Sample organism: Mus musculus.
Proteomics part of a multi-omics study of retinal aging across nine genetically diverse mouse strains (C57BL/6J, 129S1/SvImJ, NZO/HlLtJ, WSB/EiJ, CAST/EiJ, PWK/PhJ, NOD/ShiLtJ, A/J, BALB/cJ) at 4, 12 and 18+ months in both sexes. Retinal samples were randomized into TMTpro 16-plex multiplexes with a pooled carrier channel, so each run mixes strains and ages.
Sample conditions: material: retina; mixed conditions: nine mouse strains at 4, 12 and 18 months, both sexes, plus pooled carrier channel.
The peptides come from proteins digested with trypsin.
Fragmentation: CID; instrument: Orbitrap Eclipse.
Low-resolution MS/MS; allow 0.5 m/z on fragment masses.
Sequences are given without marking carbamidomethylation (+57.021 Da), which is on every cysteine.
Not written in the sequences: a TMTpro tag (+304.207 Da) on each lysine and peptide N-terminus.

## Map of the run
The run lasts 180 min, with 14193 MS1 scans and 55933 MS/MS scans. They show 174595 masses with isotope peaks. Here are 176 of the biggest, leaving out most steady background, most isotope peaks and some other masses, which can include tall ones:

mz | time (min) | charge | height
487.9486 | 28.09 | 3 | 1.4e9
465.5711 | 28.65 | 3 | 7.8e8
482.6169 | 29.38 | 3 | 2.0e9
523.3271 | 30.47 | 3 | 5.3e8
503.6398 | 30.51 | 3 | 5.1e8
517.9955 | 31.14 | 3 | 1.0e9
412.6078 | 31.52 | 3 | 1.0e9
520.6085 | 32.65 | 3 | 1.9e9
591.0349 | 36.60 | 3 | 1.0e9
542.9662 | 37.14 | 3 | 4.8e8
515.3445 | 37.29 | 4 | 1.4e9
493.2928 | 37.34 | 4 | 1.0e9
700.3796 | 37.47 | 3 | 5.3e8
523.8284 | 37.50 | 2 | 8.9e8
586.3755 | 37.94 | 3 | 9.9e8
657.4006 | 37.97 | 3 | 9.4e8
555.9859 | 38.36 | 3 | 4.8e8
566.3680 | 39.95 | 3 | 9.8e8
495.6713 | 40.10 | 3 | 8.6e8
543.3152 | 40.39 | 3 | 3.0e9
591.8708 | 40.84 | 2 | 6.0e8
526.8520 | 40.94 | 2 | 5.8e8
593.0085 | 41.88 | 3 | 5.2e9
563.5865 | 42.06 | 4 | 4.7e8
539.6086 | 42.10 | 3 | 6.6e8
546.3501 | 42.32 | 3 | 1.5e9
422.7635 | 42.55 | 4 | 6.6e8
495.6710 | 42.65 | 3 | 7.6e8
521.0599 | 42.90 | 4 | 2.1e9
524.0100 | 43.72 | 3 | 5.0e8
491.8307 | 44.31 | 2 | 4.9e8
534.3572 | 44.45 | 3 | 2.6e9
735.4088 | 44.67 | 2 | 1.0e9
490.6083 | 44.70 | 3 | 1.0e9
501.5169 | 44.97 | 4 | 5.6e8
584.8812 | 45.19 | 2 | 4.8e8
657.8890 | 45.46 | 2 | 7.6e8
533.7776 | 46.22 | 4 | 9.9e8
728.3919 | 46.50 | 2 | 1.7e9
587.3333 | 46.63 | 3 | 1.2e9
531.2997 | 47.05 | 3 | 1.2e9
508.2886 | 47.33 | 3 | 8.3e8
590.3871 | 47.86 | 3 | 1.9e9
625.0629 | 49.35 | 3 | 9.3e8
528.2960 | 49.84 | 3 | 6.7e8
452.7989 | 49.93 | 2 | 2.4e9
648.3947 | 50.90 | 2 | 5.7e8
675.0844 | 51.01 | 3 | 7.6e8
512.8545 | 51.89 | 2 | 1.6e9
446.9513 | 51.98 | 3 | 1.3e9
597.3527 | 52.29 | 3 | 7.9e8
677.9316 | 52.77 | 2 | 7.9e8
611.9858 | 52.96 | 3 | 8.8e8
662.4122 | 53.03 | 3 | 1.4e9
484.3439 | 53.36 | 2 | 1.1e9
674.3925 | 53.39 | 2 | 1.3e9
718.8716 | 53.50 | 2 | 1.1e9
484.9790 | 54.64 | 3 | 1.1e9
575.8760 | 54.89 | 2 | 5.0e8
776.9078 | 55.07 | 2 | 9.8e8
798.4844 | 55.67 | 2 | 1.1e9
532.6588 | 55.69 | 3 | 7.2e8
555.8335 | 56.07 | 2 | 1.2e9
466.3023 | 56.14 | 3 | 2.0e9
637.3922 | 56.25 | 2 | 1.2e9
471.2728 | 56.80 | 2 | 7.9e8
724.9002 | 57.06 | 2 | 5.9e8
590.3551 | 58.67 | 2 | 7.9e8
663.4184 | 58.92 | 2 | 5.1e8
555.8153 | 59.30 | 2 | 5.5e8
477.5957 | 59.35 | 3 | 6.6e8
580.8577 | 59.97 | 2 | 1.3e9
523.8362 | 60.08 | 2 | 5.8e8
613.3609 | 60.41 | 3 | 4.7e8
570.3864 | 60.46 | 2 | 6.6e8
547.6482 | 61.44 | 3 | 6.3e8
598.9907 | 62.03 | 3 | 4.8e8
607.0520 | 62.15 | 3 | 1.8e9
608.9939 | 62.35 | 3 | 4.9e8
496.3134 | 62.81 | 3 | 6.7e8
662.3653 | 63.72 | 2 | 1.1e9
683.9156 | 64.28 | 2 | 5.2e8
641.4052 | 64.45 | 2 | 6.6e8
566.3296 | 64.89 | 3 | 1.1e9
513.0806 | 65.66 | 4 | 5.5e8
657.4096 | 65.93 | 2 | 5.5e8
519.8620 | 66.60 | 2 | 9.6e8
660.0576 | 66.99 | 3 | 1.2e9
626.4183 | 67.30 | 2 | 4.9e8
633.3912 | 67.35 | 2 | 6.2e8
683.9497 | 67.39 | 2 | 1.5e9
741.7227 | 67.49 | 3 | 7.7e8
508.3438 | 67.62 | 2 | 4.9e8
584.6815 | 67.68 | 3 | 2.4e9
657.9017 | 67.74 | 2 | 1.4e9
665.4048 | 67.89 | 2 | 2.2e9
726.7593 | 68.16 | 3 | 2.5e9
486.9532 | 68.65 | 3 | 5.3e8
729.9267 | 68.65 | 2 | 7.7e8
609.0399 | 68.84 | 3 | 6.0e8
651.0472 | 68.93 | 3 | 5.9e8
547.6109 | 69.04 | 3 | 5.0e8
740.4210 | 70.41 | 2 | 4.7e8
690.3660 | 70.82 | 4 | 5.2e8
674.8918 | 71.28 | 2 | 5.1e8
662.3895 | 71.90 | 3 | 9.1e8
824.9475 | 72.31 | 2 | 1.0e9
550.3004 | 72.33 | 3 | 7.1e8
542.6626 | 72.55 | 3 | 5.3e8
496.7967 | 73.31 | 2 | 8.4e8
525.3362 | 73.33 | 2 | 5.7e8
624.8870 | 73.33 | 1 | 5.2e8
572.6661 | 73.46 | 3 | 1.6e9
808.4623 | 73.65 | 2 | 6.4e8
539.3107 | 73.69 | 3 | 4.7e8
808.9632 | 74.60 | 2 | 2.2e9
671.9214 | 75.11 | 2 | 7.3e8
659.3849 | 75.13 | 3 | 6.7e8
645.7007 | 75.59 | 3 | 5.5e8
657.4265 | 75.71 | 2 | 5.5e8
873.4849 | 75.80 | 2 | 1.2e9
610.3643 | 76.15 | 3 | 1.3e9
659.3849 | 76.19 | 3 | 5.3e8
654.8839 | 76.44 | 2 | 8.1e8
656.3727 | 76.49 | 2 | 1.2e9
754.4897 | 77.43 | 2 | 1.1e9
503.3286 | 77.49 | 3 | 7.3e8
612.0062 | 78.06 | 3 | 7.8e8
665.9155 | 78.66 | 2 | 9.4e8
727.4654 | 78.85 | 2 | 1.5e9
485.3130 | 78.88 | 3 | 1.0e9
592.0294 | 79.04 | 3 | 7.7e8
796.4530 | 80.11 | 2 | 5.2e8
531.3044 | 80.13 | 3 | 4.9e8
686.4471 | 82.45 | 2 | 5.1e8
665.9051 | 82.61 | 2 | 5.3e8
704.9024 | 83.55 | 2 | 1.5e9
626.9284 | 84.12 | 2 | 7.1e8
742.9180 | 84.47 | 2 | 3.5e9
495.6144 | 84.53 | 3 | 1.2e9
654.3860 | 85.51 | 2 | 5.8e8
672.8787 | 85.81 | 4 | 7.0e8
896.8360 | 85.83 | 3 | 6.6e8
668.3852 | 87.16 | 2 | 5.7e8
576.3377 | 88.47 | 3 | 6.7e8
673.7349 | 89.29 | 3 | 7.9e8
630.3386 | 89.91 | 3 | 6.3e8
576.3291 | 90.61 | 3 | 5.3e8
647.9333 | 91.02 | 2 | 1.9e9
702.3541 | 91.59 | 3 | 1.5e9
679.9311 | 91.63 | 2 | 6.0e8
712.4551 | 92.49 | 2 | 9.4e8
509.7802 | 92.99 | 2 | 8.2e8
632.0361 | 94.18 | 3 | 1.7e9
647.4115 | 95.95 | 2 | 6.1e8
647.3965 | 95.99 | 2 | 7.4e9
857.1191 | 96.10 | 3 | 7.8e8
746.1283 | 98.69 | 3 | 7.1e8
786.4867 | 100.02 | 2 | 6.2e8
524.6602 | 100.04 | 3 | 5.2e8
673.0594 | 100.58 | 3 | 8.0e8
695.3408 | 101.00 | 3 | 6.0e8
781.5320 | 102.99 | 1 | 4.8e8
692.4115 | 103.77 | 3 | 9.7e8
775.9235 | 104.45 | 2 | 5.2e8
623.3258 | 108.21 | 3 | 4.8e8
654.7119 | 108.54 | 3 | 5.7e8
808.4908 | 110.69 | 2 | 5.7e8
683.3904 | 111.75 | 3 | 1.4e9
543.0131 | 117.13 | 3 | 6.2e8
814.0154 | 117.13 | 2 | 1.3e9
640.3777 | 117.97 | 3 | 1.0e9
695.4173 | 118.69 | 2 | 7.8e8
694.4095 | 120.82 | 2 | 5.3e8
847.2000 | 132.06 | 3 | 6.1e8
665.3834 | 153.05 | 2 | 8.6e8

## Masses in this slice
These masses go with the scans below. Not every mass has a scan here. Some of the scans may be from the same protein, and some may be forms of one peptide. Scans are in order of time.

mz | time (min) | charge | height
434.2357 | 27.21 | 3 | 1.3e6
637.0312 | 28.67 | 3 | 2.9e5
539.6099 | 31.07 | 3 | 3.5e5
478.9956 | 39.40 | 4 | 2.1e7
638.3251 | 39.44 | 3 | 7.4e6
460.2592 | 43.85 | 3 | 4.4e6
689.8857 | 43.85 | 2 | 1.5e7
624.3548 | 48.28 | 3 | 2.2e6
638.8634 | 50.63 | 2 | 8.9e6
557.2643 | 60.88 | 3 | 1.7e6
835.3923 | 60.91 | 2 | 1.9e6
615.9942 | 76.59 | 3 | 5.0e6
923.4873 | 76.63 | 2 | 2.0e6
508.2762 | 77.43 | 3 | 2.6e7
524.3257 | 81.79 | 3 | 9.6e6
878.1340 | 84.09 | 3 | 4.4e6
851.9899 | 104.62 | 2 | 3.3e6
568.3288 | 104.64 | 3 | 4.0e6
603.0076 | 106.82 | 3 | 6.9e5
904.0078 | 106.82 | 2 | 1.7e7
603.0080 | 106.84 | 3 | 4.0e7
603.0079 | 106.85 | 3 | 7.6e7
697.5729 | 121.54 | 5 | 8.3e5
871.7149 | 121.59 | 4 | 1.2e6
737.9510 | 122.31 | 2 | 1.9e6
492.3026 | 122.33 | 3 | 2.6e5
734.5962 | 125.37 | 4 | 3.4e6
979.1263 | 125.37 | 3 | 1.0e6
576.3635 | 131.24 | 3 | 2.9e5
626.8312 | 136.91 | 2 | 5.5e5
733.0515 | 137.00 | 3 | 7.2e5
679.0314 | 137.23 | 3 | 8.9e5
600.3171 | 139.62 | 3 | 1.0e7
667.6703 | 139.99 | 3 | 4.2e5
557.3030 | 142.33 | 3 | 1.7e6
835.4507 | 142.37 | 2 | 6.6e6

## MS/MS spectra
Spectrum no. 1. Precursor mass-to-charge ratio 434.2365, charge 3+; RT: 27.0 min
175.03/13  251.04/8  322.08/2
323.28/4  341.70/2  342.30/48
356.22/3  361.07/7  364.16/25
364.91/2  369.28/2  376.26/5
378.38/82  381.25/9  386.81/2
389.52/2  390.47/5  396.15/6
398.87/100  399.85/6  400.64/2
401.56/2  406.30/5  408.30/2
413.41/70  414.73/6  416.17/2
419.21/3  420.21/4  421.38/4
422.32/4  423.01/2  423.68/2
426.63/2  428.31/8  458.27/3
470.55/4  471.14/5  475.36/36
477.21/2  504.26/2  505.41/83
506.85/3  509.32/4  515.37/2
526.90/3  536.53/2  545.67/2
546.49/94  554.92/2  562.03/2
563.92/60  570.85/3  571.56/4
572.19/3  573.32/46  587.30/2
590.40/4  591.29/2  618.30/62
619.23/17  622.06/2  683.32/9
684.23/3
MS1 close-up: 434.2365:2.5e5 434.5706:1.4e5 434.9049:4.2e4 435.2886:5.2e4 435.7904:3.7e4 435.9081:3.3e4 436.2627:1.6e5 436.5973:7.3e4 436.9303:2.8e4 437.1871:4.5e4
Ranking:
- AELHANADR | 0.99
From: Spectrin alpha chain, non-erythrocytic 1 (Sptan1, P16546)
Annotation:
- y1, 175.03
- y6^2, 342.30
- y3, 361.07
- b1, 376.26
- b4^2, 378.38
- y7^2, 398.87
- y4, 475.36
- b2, 505.41
- y5, 546.49
- b8^2, 563.92
- a3, 590.40
- b3, 618.30
- b3 13C, 619.23
- y6, 683.32
- y6 13C, 684.23

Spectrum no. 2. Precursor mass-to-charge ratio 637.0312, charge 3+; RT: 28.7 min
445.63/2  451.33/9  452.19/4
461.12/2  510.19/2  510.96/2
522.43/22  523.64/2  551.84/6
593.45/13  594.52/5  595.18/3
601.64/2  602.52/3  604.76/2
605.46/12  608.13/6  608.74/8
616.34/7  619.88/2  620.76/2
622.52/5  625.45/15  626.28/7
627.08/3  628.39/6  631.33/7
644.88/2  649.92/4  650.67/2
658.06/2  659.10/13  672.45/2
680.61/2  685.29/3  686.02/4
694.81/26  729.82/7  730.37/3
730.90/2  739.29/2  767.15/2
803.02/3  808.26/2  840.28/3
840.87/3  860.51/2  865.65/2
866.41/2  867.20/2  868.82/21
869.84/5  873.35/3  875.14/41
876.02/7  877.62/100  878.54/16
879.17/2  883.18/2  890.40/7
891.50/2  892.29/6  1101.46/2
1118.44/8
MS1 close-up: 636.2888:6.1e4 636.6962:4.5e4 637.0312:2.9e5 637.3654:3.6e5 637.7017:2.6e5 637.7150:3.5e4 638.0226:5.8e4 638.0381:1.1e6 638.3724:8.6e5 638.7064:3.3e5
Ranking:
- RPSASSPNNTAAK | 0.99
From: Lysine-specific demethylase PHF2 (Phf2, Q9WTU0)
Annotation:
- y1, 451.33
- y1 13C, 452.19
- y2, 522.43
- y3, 593.45
- y3 13C, 594.52
- b3-NH3, 628.39
- b10^2, 659.10
- b11^2, 694.81

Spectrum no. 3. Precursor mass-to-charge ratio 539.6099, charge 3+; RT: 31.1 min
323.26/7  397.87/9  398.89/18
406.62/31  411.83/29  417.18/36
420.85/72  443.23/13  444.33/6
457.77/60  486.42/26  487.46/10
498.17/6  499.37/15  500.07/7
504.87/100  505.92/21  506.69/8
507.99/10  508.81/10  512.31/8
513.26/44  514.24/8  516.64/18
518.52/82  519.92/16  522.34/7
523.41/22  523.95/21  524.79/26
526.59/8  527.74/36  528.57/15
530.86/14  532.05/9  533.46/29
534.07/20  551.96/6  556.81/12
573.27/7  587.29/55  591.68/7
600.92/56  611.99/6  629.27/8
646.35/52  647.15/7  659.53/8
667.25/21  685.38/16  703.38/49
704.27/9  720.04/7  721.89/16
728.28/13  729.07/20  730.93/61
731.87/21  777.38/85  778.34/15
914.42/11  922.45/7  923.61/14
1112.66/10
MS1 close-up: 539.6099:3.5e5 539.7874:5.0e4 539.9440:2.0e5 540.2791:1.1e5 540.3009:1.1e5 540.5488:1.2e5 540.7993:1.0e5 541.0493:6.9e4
Ranking:
- TVPTHMNDQNR | 0.99
From: Alpha-1,2-mannosyltransferase ALG9 (Alg9, Q8VDI9)
Annotation:
- b5-H2O^2, 411.83
- y3, 417.18
- b5^2, 420.85
- y7^2, 457.77
- b6^2, 486.42
- y8-H2O^2, 499.37
- y9^2, 556.81
- b8^2, 600.92
- y5, 646.35
- y5 13C, 647.15
- b4-H2O, 685.38
- b4, 703.38
- b4 13C, 704.27
- b10^2, 721.89
- y6, 777.38
- y6 13C, 778.34
- y7, 914.42
- y9, 1112.66

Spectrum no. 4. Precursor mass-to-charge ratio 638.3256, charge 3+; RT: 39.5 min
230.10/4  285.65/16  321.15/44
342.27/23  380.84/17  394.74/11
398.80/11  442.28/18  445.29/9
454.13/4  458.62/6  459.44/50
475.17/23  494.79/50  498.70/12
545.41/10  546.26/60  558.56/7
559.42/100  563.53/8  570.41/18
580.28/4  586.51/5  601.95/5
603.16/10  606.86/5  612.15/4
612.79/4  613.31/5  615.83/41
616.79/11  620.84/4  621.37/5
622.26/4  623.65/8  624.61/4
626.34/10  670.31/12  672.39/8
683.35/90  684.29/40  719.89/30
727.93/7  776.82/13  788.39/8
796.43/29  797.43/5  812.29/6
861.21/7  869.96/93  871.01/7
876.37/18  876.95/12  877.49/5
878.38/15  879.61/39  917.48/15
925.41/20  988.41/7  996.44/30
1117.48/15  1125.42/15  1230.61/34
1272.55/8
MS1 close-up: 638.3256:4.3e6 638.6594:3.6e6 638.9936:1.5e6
Against scan 1, the neutral mass is about 612.27 Da heavier. Shared peaks include that scan's y4, y5, y6, y6^2 and y7^2. Shifted by that mass, divided by the ion's charge: that scan's b1 to 988.41 (b6 here), b2 to 1117.48 (b7 here), b3 to 1230.61 (b8 here), b8^2 to 869.96 (b13^2 here).
Ranking:
- HQAFEAELHANADR | 0.99
From: Spectrin alpha chain, non-erythrocytic 1 (Sptan1, P16546)
Annotation:
- b2^2, 285.65
- b3^2, 321.15
- y6^2, 342.27
- b4^2, 394.74
- y7^2, 398.80
- b1, 442.28
- b5^2, 459.44
- y4, 475.17
- b6^2, 494.79
- y9^2, 498.70
- y5, 546.26
- b7^2, 559.42
- y10^2, 563.53
- b2, 570.41
- b8-H2O^2, 606.86
- a3, 613.31
- b8^2, 615.83
- y12^2, 672.39
- y6, 683.35
- b10^2, 719.89
- b11^2, 776.82
- b4, 788.39
- y7, 796.43
- y7 13C, 797.43
- b12^2, 812.29
- b13^2, 869.96
- b5, 917.48
- y8, 925.41
- b6, 988.41
- y9, 996.44
- b7, 1117.48
- y10, 1125.42
- b8, 1230.61
- y11, 1272.55

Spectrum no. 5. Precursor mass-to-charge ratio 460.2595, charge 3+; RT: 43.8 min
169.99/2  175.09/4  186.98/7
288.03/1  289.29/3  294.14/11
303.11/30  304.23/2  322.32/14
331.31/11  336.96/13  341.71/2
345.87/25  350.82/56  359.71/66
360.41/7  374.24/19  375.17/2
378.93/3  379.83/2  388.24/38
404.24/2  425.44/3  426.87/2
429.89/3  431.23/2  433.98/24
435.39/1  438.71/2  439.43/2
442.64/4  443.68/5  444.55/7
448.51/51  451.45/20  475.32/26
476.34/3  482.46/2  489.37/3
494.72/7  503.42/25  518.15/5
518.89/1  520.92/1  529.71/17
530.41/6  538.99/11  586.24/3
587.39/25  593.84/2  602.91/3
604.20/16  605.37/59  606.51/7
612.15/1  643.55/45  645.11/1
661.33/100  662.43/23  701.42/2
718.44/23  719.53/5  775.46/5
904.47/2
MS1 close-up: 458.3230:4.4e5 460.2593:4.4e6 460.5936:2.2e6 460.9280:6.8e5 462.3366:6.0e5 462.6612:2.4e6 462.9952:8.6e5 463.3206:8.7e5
Ranking:
- VNSLGETAQR | 0.99
From: Spectrin alpha chain, non-erythrocytic 1 (Sptan1, P16546)
Annotation:
- y1, 175.09
- y2, 303.11
- y6-H2O^2, 322.32
- y6^2, 331.31
- y3, 374.24
- y3 13C, 375.17
- b1, 404.24
- y4, 475.32
- y4 13C, 476.34
- b7^2, 503.42
- b8-H2O^2, 529.71
- b8^2, 538.99
- b3-H2O, 587.39
- b9^2, 602.91
- y5, 604.20
- b3, 605.37
- b3 13C, 606.51
- y6, 661.33
- y6 13C, 662.43
- b4, 718.44
- b4 13C, 719.53
- b5, 775.46
- b6, 904.47

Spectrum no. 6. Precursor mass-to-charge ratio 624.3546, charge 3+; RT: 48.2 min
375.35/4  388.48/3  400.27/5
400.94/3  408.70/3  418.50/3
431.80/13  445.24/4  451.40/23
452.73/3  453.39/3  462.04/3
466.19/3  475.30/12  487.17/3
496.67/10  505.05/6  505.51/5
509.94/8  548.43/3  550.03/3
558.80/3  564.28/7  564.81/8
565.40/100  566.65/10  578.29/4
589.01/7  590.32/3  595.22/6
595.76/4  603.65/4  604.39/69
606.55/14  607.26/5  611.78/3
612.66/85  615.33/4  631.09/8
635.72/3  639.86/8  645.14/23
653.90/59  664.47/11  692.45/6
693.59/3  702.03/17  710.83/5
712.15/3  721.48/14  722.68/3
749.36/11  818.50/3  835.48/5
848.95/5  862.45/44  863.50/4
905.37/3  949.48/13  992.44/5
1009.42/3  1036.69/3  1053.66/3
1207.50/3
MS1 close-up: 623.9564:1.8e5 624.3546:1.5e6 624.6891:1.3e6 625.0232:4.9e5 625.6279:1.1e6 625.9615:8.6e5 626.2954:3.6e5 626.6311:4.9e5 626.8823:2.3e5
Ranking:
- TATNGISSNGVNK | 0.99
From: Very long chain fatty acid elongase 4 (Elovl4, Q9EQC4)
Annotation:
- b6^2, 431.80
- y1, 451.40
- b7^2, 475.30
- y7^2, 505.51
- y2, 565.40
- b3, 578.29
- y9^2, 590.32
- b10^2, 604.39
- b11-H2O^2, 645.14
- b11^2, 653.90
- y3, 664.47
- b4, 692.45
- b4 13C, 693.59
- b12-H2O^2, 702.03
- y4, 721.48
- y4 13C, 722.68
- b5, 749.36
- y5-NH3, 818.50
- y5, 835.48
- b6, 862.45
- b6 13C, 863.50
- b7, 949.48
- b8, 1036.69

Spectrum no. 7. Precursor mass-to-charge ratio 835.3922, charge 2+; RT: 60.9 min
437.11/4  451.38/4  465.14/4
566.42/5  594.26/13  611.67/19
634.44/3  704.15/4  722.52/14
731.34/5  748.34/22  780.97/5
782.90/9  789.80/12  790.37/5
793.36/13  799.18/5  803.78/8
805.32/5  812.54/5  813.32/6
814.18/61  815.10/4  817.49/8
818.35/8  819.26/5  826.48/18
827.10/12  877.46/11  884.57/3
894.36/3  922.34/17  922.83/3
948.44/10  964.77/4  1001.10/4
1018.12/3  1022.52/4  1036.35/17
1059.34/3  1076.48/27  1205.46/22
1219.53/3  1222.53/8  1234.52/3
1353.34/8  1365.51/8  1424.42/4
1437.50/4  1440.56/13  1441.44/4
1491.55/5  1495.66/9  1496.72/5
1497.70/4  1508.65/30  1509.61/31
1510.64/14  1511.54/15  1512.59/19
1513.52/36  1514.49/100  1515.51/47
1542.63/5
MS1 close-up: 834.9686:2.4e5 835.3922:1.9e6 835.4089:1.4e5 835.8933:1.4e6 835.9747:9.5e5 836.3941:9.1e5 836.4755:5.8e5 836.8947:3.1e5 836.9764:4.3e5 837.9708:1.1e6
Ranking:
- CEQAENWMAAR | 0.99
From: Spectrin alpha chain, non-erythrocytic 1 (Sptan1, P16546)
Annotation:
- b1, 465.14
- a2, 566.42
- b2, 594.26
- y5, 634.44
- b3, 722.52
- y6-NH3, 731.34
- y6, 748.34
- b4, 793.36
- p-H2O^2, 826.48
- y7, 877.46
- b5, 922.34
- y8, 948.44
- b6, 1036.35
- y9, 1076.48
- y10 or b7-NH3, 1205.46
- b7, 1222.53
- b10, 1495.66
- b10 13C, 1496.72

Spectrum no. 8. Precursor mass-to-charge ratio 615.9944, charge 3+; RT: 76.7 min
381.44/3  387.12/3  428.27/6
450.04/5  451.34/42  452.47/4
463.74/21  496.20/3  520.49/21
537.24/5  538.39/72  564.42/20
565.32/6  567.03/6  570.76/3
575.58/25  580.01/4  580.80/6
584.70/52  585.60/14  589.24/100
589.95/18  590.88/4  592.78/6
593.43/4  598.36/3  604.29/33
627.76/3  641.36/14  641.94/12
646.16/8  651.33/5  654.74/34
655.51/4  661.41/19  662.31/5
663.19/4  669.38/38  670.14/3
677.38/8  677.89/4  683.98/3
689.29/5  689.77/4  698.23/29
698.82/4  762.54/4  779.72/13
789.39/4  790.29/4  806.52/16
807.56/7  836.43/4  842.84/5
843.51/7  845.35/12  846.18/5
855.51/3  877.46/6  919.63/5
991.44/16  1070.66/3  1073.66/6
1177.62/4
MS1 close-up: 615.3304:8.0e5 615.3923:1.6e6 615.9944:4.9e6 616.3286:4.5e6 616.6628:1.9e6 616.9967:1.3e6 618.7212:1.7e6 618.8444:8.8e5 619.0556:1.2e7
Ranking:
- TEQVDNWMSK | 0.99
From: Spectrin alpha chain, non-erythrocytic 1 (Sptan1, P16546)
Annotation:
- y1, 451.34
- y1 13C, 452.47
- y2, 538.39
- b7^2, 589.24
- b8^2, 654.74
- y3, 669.38
- b9^2, 698.23
- b4, 762.54
- y4, 855.51
- b5, 877.46
- b6, 991.44
- b7, 1177.62

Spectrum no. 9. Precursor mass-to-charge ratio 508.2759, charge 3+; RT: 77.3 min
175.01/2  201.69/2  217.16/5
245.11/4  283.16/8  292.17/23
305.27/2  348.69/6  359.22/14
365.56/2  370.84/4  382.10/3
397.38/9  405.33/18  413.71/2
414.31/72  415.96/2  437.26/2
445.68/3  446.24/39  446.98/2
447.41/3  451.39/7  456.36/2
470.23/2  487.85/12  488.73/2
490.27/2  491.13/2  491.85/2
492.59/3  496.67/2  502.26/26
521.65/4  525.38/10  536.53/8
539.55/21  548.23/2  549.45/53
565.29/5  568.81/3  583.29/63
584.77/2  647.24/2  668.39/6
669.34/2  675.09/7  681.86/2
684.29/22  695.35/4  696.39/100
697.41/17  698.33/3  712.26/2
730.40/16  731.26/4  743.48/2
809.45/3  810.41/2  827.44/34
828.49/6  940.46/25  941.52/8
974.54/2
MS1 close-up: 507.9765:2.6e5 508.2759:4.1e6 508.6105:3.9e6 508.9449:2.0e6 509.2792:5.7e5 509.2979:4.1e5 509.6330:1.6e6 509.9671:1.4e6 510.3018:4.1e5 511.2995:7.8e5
Ranking:
- PFFPFHSPSR | 0.99
From: Alpha-crystallin B chain (Cryab, P23927)
Annotation:
- y2-NH3, 245.11
- y5-H2O^2, 283.16
- y5^2, 292.17
- y3, 359.22
- b4^2, 397.38
- y7-H2O^2, 405.33
- y7^2, 414.31
- y4, 446.24
- y8^2, 487.85
- p-H2O^3, 502.26
- b6^2, 539.55
- b2, 549.45
- y5-H2O, 565.29
- y5, 583.29
- a3, 668.39
- b9^2, 675.09
- b3, 696.39
- b3 13C, 697.41
- y6, 730.40
- y6 13C, 731.26
- y7-H2O, 809.45
- y7-H2O 13C, 810.41
- y7, 827.44
- y7 13C, 828.49
- b5, 940.46
- b5 13C, 941.52
- y8, 974.54

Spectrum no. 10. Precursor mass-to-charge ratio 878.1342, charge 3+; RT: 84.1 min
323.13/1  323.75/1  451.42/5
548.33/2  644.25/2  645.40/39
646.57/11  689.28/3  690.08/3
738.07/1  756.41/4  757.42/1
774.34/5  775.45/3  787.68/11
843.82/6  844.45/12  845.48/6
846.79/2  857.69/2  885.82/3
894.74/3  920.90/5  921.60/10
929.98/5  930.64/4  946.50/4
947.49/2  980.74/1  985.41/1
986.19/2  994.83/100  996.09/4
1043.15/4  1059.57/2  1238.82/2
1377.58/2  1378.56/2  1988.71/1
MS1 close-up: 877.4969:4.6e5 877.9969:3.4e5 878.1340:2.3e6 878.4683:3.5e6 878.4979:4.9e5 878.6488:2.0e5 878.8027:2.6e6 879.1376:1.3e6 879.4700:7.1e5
Ranking:
- QWHQEGCFPVLTAEPPK | 0.99
From: Beta-crystallin B1 (Crybb1, Q9WVJ5)
Annotation:
- y1, 451.42
- y2, 548.33
- y3, 645.40
- y3 13C, 646.57
- b8^2, 689.28
- y4, 774.34
- y4 13C, 775.45
- b10^2, 787.68
- b11^2, 843.82
- b12^2, 894.74
- b13-H2O^2, 920.90
- b13-NH3^2, 921.60
- y6, 946.50
- y6 13C, 947.49
- b14^2, 994.83
- b15^2, 1043.15
- y7, 1059.57
- b8, 1377.58
- b8 13C, 1378.56

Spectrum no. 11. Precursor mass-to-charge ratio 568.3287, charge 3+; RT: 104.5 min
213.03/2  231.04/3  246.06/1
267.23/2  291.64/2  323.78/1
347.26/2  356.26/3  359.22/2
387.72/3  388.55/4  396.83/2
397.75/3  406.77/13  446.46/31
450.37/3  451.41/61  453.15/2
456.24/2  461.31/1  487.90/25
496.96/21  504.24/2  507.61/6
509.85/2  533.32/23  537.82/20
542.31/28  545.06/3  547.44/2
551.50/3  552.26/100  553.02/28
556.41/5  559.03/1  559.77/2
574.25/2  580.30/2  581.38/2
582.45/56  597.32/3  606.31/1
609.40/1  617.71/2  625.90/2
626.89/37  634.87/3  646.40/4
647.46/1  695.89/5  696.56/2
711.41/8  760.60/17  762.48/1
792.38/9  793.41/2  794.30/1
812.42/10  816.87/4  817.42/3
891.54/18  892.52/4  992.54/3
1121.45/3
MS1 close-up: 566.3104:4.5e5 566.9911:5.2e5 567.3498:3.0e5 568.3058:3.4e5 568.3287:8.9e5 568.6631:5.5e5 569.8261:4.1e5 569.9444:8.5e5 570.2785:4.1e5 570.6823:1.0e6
Ranking:
- LTSWVTEMK | 0.99
From: Spectrin alpha chain, non-erythrocytic 1 (Sptan1, P16546)
Annotation:
- y2^2, 291.64
- y3^2, 356.26
- b4-H2O^2, 387.72
- b4^2, 396.83
- y4-H2O^2, 397.75
- y4^2, 406.77
- b5^2, 446.46
- y1, 451.41
- b6-H2O^2, 487.90
- b6^2, 496.96
- b7-H2O^2, 552.26
- y2, 582.45
- b8^2, 626.89
- y3, 711.41
- b4, 792.38
- b4 13C, 793.41
- y4, 812.42
- b5, 891.54
- b5 13C, 892.52
- b6, 992.54
- b7, 1121.45

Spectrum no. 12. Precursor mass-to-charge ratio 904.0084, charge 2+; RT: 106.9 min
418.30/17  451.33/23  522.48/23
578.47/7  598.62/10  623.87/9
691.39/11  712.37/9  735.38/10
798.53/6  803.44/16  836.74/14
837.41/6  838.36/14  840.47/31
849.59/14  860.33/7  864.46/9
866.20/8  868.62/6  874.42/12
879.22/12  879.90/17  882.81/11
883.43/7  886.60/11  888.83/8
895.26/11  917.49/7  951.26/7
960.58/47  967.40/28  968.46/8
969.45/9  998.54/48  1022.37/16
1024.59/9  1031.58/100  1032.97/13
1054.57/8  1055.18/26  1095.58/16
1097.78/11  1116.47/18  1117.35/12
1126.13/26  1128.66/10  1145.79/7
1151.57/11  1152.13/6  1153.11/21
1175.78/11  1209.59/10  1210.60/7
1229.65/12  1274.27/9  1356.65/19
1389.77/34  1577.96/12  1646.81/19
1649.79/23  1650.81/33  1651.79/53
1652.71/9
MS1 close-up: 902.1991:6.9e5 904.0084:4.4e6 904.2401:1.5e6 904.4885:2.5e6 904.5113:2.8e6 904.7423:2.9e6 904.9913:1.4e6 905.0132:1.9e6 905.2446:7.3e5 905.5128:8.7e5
Ranking:
- ICLFEGANFK | 0.99
From: Beta-crystallin B1 (Crybb1, Q9WVJ5)
Annotation:
- b1, 418.30
- y1, 451.33
- b2, 578.47
- b3, 691.39
- y3, 712.37
- b4, 838.36
- y5, 840.47
- p-H2O^2, 895.26
- b5, 967.40
- b5 13C, 968.46
- y6, 969.45
- b6, 1024.59
- b7, 1095.58
- y7, 1116.47
- y7 13C, 1117.35
- b8, 1209.59
- b8 13C, 1210.60
- y8, 1229.65
- b9, 1356.65
- y9, 1389.77

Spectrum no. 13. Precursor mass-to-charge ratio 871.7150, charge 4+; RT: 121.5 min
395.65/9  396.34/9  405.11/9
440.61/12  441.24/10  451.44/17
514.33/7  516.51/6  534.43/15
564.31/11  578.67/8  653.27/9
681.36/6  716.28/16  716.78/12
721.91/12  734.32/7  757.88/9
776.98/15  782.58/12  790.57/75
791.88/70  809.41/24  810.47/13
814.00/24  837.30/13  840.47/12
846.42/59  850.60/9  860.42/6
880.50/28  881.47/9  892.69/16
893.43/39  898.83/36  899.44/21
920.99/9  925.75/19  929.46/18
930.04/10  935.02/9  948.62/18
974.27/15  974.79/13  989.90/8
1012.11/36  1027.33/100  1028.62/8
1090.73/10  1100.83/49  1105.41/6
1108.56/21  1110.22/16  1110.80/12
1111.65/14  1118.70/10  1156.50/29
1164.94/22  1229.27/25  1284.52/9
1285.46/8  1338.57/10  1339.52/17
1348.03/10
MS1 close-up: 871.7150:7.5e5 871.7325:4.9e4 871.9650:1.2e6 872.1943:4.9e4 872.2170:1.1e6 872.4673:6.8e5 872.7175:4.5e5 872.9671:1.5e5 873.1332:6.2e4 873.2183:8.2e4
Ranking:
- AGTFQAFEQFGQQLLAHGHYASPEIK | 0.99
From: Spectrin alpha chain, non-erythrocytic 1 (Sptan1, P16546)
Annotation:
- y1, 451.44
- b7^2, 514.33
- b3-H2O, 516.51
- b3, 534.43
- y2, 564.31
- b4, 681.36
- y10^2, 721.91
- y17^3, 734.32
- y18^3, 776.98
- y4, 790.57
- b19^3, 791.88
- b5, 809.41
- b5 13C, 810.47
- y12^2 or y19-H2O^3, 814.00
- b20^3, 846.42
- y5-NH3, 860.42
- b6, 880.50
- b6 13C, 881.47
- y21^3, 892.69
- b22^3, 898.83
- y6, 948.62
- b25^3, 1012.11
- y16^2, 1027.33
- y17^2, 1100.83
- y7, 1111.65
- b18^2, 1118.70
- b8, 1156.50
- y18^2, 1164.94
- y19^2, 1229.27
- b9, 1284.52
- b9 13C, 1285.46
- y21^2 or b22-H2O^2, 1338.57
- b22^2, 1348.03

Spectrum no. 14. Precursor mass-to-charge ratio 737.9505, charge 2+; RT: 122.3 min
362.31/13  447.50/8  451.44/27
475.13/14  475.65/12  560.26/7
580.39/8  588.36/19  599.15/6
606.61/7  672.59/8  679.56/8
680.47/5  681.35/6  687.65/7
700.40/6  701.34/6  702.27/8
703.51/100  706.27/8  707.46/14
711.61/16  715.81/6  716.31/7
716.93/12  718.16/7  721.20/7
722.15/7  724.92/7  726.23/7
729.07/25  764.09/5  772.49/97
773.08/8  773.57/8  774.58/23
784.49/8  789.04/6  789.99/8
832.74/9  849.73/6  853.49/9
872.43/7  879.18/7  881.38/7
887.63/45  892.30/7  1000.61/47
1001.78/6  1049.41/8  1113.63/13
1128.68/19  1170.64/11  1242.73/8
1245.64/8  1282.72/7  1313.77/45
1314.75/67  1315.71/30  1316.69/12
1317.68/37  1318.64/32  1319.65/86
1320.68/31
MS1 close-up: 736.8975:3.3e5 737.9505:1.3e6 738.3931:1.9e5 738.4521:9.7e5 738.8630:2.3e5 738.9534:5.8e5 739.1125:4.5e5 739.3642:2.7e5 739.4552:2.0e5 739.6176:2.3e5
Ranking:
- GILDALLQTAR | 0.99
From: Solute carrier family 25 member 35 (Slc25a35, Q5SWT3)
Annotation:
- b1, 362.31
- a2, 447.50
- y4, 475.13
- y5 or b3, 588.36
- b4, 703.51
- p-H2O^2, 729.07
- y7, 772.49
- b5, 774.58
- y8 or b6, 887.63
- y9, 1000.61
- y9 13C, 1001.78
- y10, 1113.63
- b8, 1128.68
- b10-H2O, 1282.72

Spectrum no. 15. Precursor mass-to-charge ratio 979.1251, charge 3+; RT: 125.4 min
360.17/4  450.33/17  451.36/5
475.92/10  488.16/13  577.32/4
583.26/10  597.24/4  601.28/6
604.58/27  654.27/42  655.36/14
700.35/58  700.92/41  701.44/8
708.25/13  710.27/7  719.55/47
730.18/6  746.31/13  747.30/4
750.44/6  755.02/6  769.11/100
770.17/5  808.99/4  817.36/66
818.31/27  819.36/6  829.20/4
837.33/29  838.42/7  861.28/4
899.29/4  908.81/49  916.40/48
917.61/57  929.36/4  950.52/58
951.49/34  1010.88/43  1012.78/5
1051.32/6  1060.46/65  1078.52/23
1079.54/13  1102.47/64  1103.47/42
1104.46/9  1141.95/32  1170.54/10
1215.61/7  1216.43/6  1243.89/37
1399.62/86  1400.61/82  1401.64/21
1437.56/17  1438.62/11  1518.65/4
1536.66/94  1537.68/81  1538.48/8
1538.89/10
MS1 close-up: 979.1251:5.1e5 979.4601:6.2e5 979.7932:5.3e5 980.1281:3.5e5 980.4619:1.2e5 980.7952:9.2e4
Ranking:
- GNTMEIQEDDVPSLWVYGFCDR | 0.99
From: Beta-crystallin B1 (Crybb1, Q9WVJ5)
Annotation:
- b6^2, 475.92
- b3, 577.32
- y4, 597.24
- b8^2, 604.58
- y5, 654.27
- y5 13C, 655.36
- y11^2, 700.35
- b4, 708.25
- b11^2, 769.11
- y6, 817.36
- y6 13C, 818.31
- b5, 837.33
- b5 13C, 838.42
- y7-NH3, 899.29
- y7, 916.40
- b14^2, 917.61
- y15^2, 929.36
- b6, 950.52
- b6 13C, 951.49
- b15^2, 1010.88
- b16^2 or b7-H2O, 1060.46
- b7, 1078.52
- b7 13C, 1079.54
- y8, 1102.47
- y8 13C, 1103.47
- b17^2, 1141.95
- b18^2, 1170.54
- y9, 1215.61
- y9 13C, 1216.43
- b19^2, 1243.89
- y11, 1399.62
- y11 13C, 1400.61
- b10, 1437.56
- b10 13C, 1438.62
- b11-H2O, 1518.65
- b11, 1536.66
- b11 13C, 1537.68

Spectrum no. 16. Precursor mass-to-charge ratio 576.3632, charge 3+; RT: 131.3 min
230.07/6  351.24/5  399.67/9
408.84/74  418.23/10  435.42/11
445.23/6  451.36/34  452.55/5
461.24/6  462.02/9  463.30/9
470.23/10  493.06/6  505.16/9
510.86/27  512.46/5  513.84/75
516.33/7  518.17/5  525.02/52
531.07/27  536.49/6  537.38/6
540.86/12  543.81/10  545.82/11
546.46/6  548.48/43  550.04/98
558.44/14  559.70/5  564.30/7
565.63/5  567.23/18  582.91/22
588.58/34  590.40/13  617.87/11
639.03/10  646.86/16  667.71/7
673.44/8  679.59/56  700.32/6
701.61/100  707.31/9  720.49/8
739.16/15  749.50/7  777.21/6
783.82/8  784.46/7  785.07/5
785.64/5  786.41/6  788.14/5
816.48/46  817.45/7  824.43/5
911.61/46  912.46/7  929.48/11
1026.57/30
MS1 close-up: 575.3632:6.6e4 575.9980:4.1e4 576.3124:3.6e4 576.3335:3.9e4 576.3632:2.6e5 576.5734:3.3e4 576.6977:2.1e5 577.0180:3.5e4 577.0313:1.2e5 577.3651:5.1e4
Ranking:
- LIGLPIHMLFLR | 0.99
From: Uncharacterized protein (2310061I04Rik, Q3UM69)
Annotation:
- y6^2, 408.84
- b1 or y3-NH3, 418.23
- y3, 435.42
- y8^2, 513.84
- b7^2, 525.02
- y4, 548.48
- b3, 588.58
- b8^2, 590.40
- b9^2 or y11-NH3^2, 646.86
- y5, 679.59
- b4, 701.61
- b10^2, 720.49
- b11^2, 777.21
- y6, 816.48
- y6 13C, 817.45
- b6, 911.61
- b6 13C, 912.46
- y7, 929.48
- y8, 1026.57

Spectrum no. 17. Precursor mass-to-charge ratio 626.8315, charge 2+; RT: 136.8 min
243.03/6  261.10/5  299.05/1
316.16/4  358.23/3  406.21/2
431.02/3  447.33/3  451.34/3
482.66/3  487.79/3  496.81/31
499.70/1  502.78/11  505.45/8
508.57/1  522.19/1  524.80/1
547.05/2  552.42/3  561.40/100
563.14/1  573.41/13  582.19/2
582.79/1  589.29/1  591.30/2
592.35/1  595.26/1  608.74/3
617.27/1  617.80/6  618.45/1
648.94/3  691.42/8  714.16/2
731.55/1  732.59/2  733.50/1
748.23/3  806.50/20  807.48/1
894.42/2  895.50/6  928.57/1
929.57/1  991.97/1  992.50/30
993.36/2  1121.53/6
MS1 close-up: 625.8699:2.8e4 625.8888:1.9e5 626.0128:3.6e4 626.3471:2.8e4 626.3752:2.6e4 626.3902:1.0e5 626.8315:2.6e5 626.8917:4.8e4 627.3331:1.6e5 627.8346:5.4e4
Ranking:
- TVWDWEL | 0.99
From: Endoplasmin (Hsp90b1, P08113)
Annotation:
- y2-H2O, 243.03
- y2, 261.10
- y3, 447.33
- b2, 505.45
- p-H2O^2, 617.80
- b3, 691.42
- y5, 748.23
- b4, 806.50
- b4 13C, 807.48
- b5, 992.50
- b5 13C, 993.36
- b6, 1121.53

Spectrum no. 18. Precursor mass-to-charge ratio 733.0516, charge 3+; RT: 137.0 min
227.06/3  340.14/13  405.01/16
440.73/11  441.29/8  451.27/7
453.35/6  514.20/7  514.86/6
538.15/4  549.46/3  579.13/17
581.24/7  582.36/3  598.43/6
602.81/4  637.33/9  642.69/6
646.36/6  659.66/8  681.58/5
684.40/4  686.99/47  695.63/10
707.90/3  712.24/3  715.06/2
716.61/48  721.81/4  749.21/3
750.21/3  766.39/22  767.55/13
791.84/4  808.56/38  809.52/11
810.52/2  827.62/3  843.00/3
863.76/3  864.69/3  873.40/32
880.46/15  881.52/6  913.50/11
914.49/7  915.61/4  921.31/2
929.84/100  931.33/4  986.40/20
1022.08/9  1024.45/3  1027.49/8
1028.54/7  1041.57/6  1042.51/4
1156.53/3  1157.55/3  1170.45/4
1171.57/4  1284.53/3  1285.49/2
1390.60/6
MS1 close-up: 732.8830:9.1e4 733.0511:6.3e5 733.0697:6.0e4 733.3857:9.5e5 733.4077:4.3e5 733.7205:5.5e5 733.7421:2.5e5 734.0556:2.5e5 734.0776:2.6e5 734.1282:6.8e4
Relative to scan 13, the neutral mass is about 1286.70 Da lighter. Recurring here: scan 13's b6, b8 and b9.
Ranking:
- AGTFQAFEQFGQQLLAH | 0.99
From: Spectrin alpha chain, non-erythrocytic 1 (Sptan1, P16546)
Annotation:
- y2, 227.06
- y3, 340.14
- b6^2, 440.73
- y4, 453.35
- b8^2, 579.13
- y5, 581.24
- b10^2, 716.61
- y7, 766.39
- y7 13C, 767.55
- b12^2, 808.56
- b13^2, 873.40
- b6, 880.46
- b6 13C, 881.52
- y8, 913.50
- y8 13C, 914.49
- b14^2, 929.84
- b15^2, 986.40
- y9-NH3, 1024.45
- b7, 1027.49
- b7 13C, 1028.54
- y9, 1041.57
- y9 13C, 1042.51
- b8, 1156.53
- b8 13C, 1157.55
- y10, 1170.45
- b9, 1284.53
- b9 13C, 1285.49

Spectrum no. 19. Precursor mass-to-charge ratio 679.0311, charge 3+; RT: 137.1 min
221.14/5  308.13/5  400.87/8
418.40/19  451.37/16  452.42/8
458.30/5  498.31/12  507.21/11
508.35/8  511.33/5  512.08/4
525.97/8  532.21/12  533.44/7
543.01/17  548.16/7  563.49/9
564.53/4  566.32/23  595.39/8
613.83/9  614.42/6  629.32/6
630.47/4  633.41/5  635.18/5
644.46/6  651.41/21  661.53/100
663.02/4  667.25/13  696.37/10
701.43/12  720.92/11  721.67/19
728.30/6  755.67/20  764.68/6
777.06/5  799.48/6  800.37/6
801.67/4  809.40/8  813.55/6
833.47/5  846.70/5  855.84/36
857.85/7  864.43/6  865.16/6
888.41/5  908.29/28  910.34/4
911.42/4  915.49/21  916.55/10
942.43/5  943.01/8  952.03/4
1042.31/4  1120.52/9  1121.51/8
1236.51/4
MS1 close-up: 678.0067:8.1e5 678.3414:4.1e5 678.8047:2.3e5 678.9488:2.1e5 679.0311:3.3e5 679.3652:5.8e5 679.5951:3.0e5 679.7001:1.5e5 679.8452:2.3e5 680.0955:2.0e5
Ranking:
- IPADVDPLTITSSLSSD | 0.90
From: Alpha-crystallin B chain (Cryab, P23927)
Annotation:
- y2, 221.14
- y3, 308.13
- b5^2, 400.87
- b1, 418.40
- b8^2, 563.49
- y6, 595.39
- b9^2, 613.83
- b10-H2O^2, 661.53
- y7, 696.37
- b4, 701.43
- b11^2, 720.92
- b12-H2O^2, 755.67
- b12^2, 764.68
- y8, 809.40
- b14-H2O^2, 855.84
- b15^2, 908.29
- y9, 910.34
- b6, 915.49
- b6 13C, 916.55
- y11, 1120.52

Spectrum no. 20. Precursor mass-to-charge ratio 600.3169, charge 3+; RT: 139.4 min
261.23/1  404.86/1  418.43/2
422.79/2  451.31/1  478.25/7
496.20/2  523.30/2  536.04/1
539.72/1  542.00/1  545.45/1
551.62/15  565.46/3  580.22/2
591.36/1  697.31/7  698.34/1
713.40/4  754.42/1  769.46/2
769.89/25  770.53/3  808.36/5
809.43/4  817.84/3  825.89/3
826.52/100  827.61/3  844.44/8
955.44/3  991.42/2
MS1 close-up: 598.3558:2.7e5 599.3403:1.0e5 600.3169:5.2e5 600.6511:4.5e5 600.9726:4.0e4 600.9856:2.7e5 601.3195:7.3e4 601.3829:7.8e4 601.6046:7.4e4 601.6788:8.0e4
Ranking:
- LFDQFFGEHLLE | 0.99
From: Alpha-crystallin B chain (Cryab, P23927)
Annotation:
- y7^2, 422.79
- b5^2, 478.25
- b6^2 or y9-H2O^2, 551.62
- b2, 565.46
- y6, 697.31
- y6 13C, 698.34
- b9^2, 713.40
- b10^2, 769.89
- b4, 808.36
- b11^2, 826.52
- y7, 844.44
- b5, 955.44
- y8, 991.42

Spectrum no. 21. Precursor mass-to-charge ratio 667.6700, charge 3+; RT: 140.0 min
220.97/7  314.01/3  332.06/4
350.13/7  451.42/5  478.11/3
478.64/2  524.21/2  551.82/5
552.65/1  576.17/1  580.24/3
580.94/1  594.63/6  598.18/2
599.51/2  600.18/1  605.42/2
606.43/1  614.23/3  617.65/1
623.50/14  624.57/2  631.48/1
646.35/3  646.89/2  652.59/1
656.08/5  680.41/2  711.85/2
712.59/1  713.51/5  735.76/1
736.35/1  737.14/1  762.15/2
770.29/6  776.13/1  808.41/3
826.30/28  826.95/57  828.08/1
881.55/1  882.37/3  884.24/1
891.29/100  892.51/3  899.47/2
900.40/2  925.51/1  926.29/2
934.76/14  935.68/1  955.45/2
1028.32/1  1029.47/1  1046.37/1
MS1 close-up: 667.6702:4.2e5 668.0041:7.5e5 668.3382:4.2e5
Compared with scan 20, the neutral mass is about 202.06 Da heavier. Shared peaks include scan 20's b4, b5 and b11^2. Shifted by that mass: that scan's y6 to 899.47 (y8 here).
Ranking:
- LFDQFFGEHLLESD | 0.99
From: Alpha-crystallin B chain (Cryab, P23927)
Annotation:
- y2, 220.97
- y3-H2O, 332.06
- y3, 350.13
- b7^2, 580.24
- b4, 808.41
- b11^2, 826.30
- b12^2, 891.29
- y8, 899.47
- b13^2, 934.76
- b5, 955.45

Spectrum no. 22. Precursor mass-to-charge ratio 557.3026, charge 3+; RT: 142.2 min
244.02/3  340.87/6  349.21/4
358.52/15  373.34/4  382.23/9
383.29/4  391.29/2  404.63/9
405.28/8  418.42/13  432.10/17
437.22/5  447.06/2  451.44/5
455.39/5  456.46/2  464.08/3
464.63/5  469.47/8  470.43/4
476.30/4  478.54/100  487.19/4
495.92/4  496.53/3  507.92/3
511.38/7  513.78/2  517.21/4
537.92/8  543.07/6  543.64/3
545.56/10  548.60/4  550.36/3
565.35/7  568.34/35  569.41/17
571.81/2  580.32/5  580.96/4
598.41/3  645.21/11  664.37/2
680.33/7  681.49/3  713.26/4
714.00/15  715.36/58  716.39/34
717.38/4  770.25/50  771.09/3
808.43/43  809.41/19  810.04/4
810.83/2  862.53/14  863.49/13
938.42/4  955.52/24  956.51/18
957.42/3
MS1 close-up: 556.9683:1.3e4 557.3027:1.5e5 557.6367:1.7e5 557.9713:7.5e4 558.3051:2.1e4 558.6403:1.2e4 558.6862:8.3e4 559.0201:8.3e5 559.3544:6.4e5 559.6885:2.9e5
Against scan 20, this peptide measures about 129.04 Da lighter. Recurring here: scan 20's b2, b4, b5, b5^2 and b10^2. Shifted by that mass, divided by the ion's charge: scan 20's y6 to 568.34 (y5 here), y7 to 715.36 (y6 here), y7^2 to 358.52 (y6^2 here), y8 to 862.53 (y7 here).
Ranking:
- LFDQFFGEHLL | 0.99
From: Alpha-crystallin B chain (Cryab, P23927)
Annotation:
- y6^2, 358.52
- y3, 382.23
- b1, 418.42
- y7^2, 432.10
- b5^2, 478.54
- y8^2, 495.92
- y4, 511.38
- b2, 565.35
- y5, 568.34
- y5 13C, 569.41
- b7^2, 580.32
- b8^2, 645.21
- b3, 680.33
- b3 13C, 681.49
- y6, 715.36
- y6 13C, 716.39
- b10^2, 770.25
- b4, 808.43
- b4 13C, 809.41
- y7, 862.53
- b5, 955.52
- b5 13C, 956.51

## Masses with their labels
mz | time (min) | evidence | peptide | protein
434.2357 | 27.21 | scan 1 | AELHANADR | Sptan1
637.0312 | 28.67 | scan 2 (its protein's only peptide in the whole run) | RPSASSPNNTAAK | Phf2 (rests on one peptide)
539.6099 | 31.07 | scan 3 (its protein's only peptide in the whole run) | TVPTHMNDQNR | Alg9 (rests on one peptide)
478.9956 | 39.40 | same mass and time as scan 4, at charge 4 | HQAFEAELHANADR | Sptan1
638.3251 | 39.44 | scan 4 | HQAFEAELHANADR | Sptan1
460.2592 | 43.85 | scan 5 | VNSLGETAQR | Sptan1
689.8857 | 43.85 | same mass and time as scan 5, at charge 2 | VNSLGETAQR | Sptan1
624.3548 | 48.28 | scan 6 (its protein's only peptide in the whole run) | TATNGISSNGVNK | Elovl4 (rests on one peptide)
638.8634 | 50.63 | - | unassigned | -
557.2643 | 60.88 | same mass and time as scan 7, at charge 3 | CEQAENWMAAR | Sptan1
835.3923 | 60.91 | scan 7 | CEQAENWMAAR | Sptan1
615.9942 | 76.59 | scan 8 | TEQVDNWMSK | Sptan1
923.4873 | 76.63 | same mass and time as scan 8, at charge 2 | TEQVDNWMSK | Sptan1
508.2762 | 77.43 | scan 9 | PFFPFHSPSR | Cryab
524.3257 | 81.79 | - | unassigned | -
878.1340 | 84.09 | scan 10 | QWHQEGCFPVLTAEPPK | Crybb1
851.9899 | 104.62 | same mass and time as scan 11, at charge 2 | LTSWVTEMK | Sptan1
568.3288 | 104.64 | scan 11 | LTSWVTEMK | Sptan1
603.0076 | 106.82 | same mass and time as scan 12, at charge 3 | ICLFEGANFK | Crybb1
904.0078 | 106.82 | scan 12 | ICLFEGANFK | Crybb1
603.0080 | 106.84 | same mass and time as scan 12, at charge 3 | ICLFEGANFK | Crybb1
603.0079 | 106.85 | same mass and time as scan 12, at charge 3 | ICLFEGANFK | Crybb1
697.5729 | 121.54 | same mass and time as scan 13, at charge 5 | AGTFQAFEQFGQQLLAHGHYASPEIK | Sptan1
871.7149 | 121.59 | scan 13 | AGTFQAFEQFGQQLLAHGHYASPEIK | Sptan1
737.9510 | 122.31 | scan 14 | GILDALLQTAR | Slc25a35
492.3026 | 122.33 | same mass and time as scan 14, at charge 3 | GILDALLQTAR | Slc25a35
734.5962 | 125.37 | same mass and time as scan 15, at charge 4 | GNTMEIQEDDVPSLWVYGFCDR | Crybb1
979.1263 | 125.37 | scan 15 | GNTMEIQEDDVPSLWVYGFCDR | Crybb1
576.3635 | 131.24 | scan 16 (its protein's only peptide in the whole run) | LIGLPIHMLFLR | Uncharacterized protein (Q3UM69) (rests on one peptide)
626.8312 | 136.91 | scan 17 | TVWDWEL | Hsp90b1
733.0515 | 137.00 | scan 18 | AGTFQAFEQFGQQLLAH | Sptan1
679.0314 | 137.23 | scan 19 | IPADVDPLTITSSLSSD | Cryab
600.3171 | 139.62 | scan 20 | LFDQFFGEHLLE | Cryab
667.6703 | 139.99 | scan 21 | LFDQFFGEHLLESD | Cryab
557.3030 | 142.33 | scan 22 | LFDQFFGEHLL | Cryab
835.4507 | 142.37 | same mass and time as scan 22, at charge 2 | LFDQFFGEHLL | Cryab

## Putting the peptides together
- Scans 1, 4, 5, 7, 8, 11, 13 and 18: 8 peptides of Spectrin alpha chain, non-erythrocytic 1 (Sptan1, P16546). These scans cover residues 373-381, 476-485, 1289-1298, 1392-1417, 1454-1464 and 1592-1605 of its 2472 residues.
- Scans 9, 19, 20, 21 and 22: 5 peptides of Alpha-crystallin B chain (Cryab, P23927). These scans cover residues 13-36 and 124-140 of its 175 residues.
- Scans 10, 12 and 15: 3 peptides of Beta-crystallin B1 (Crybb1, Q9WVJ5). These scans cover residues 149-180 and 234-250 of its 250 residues.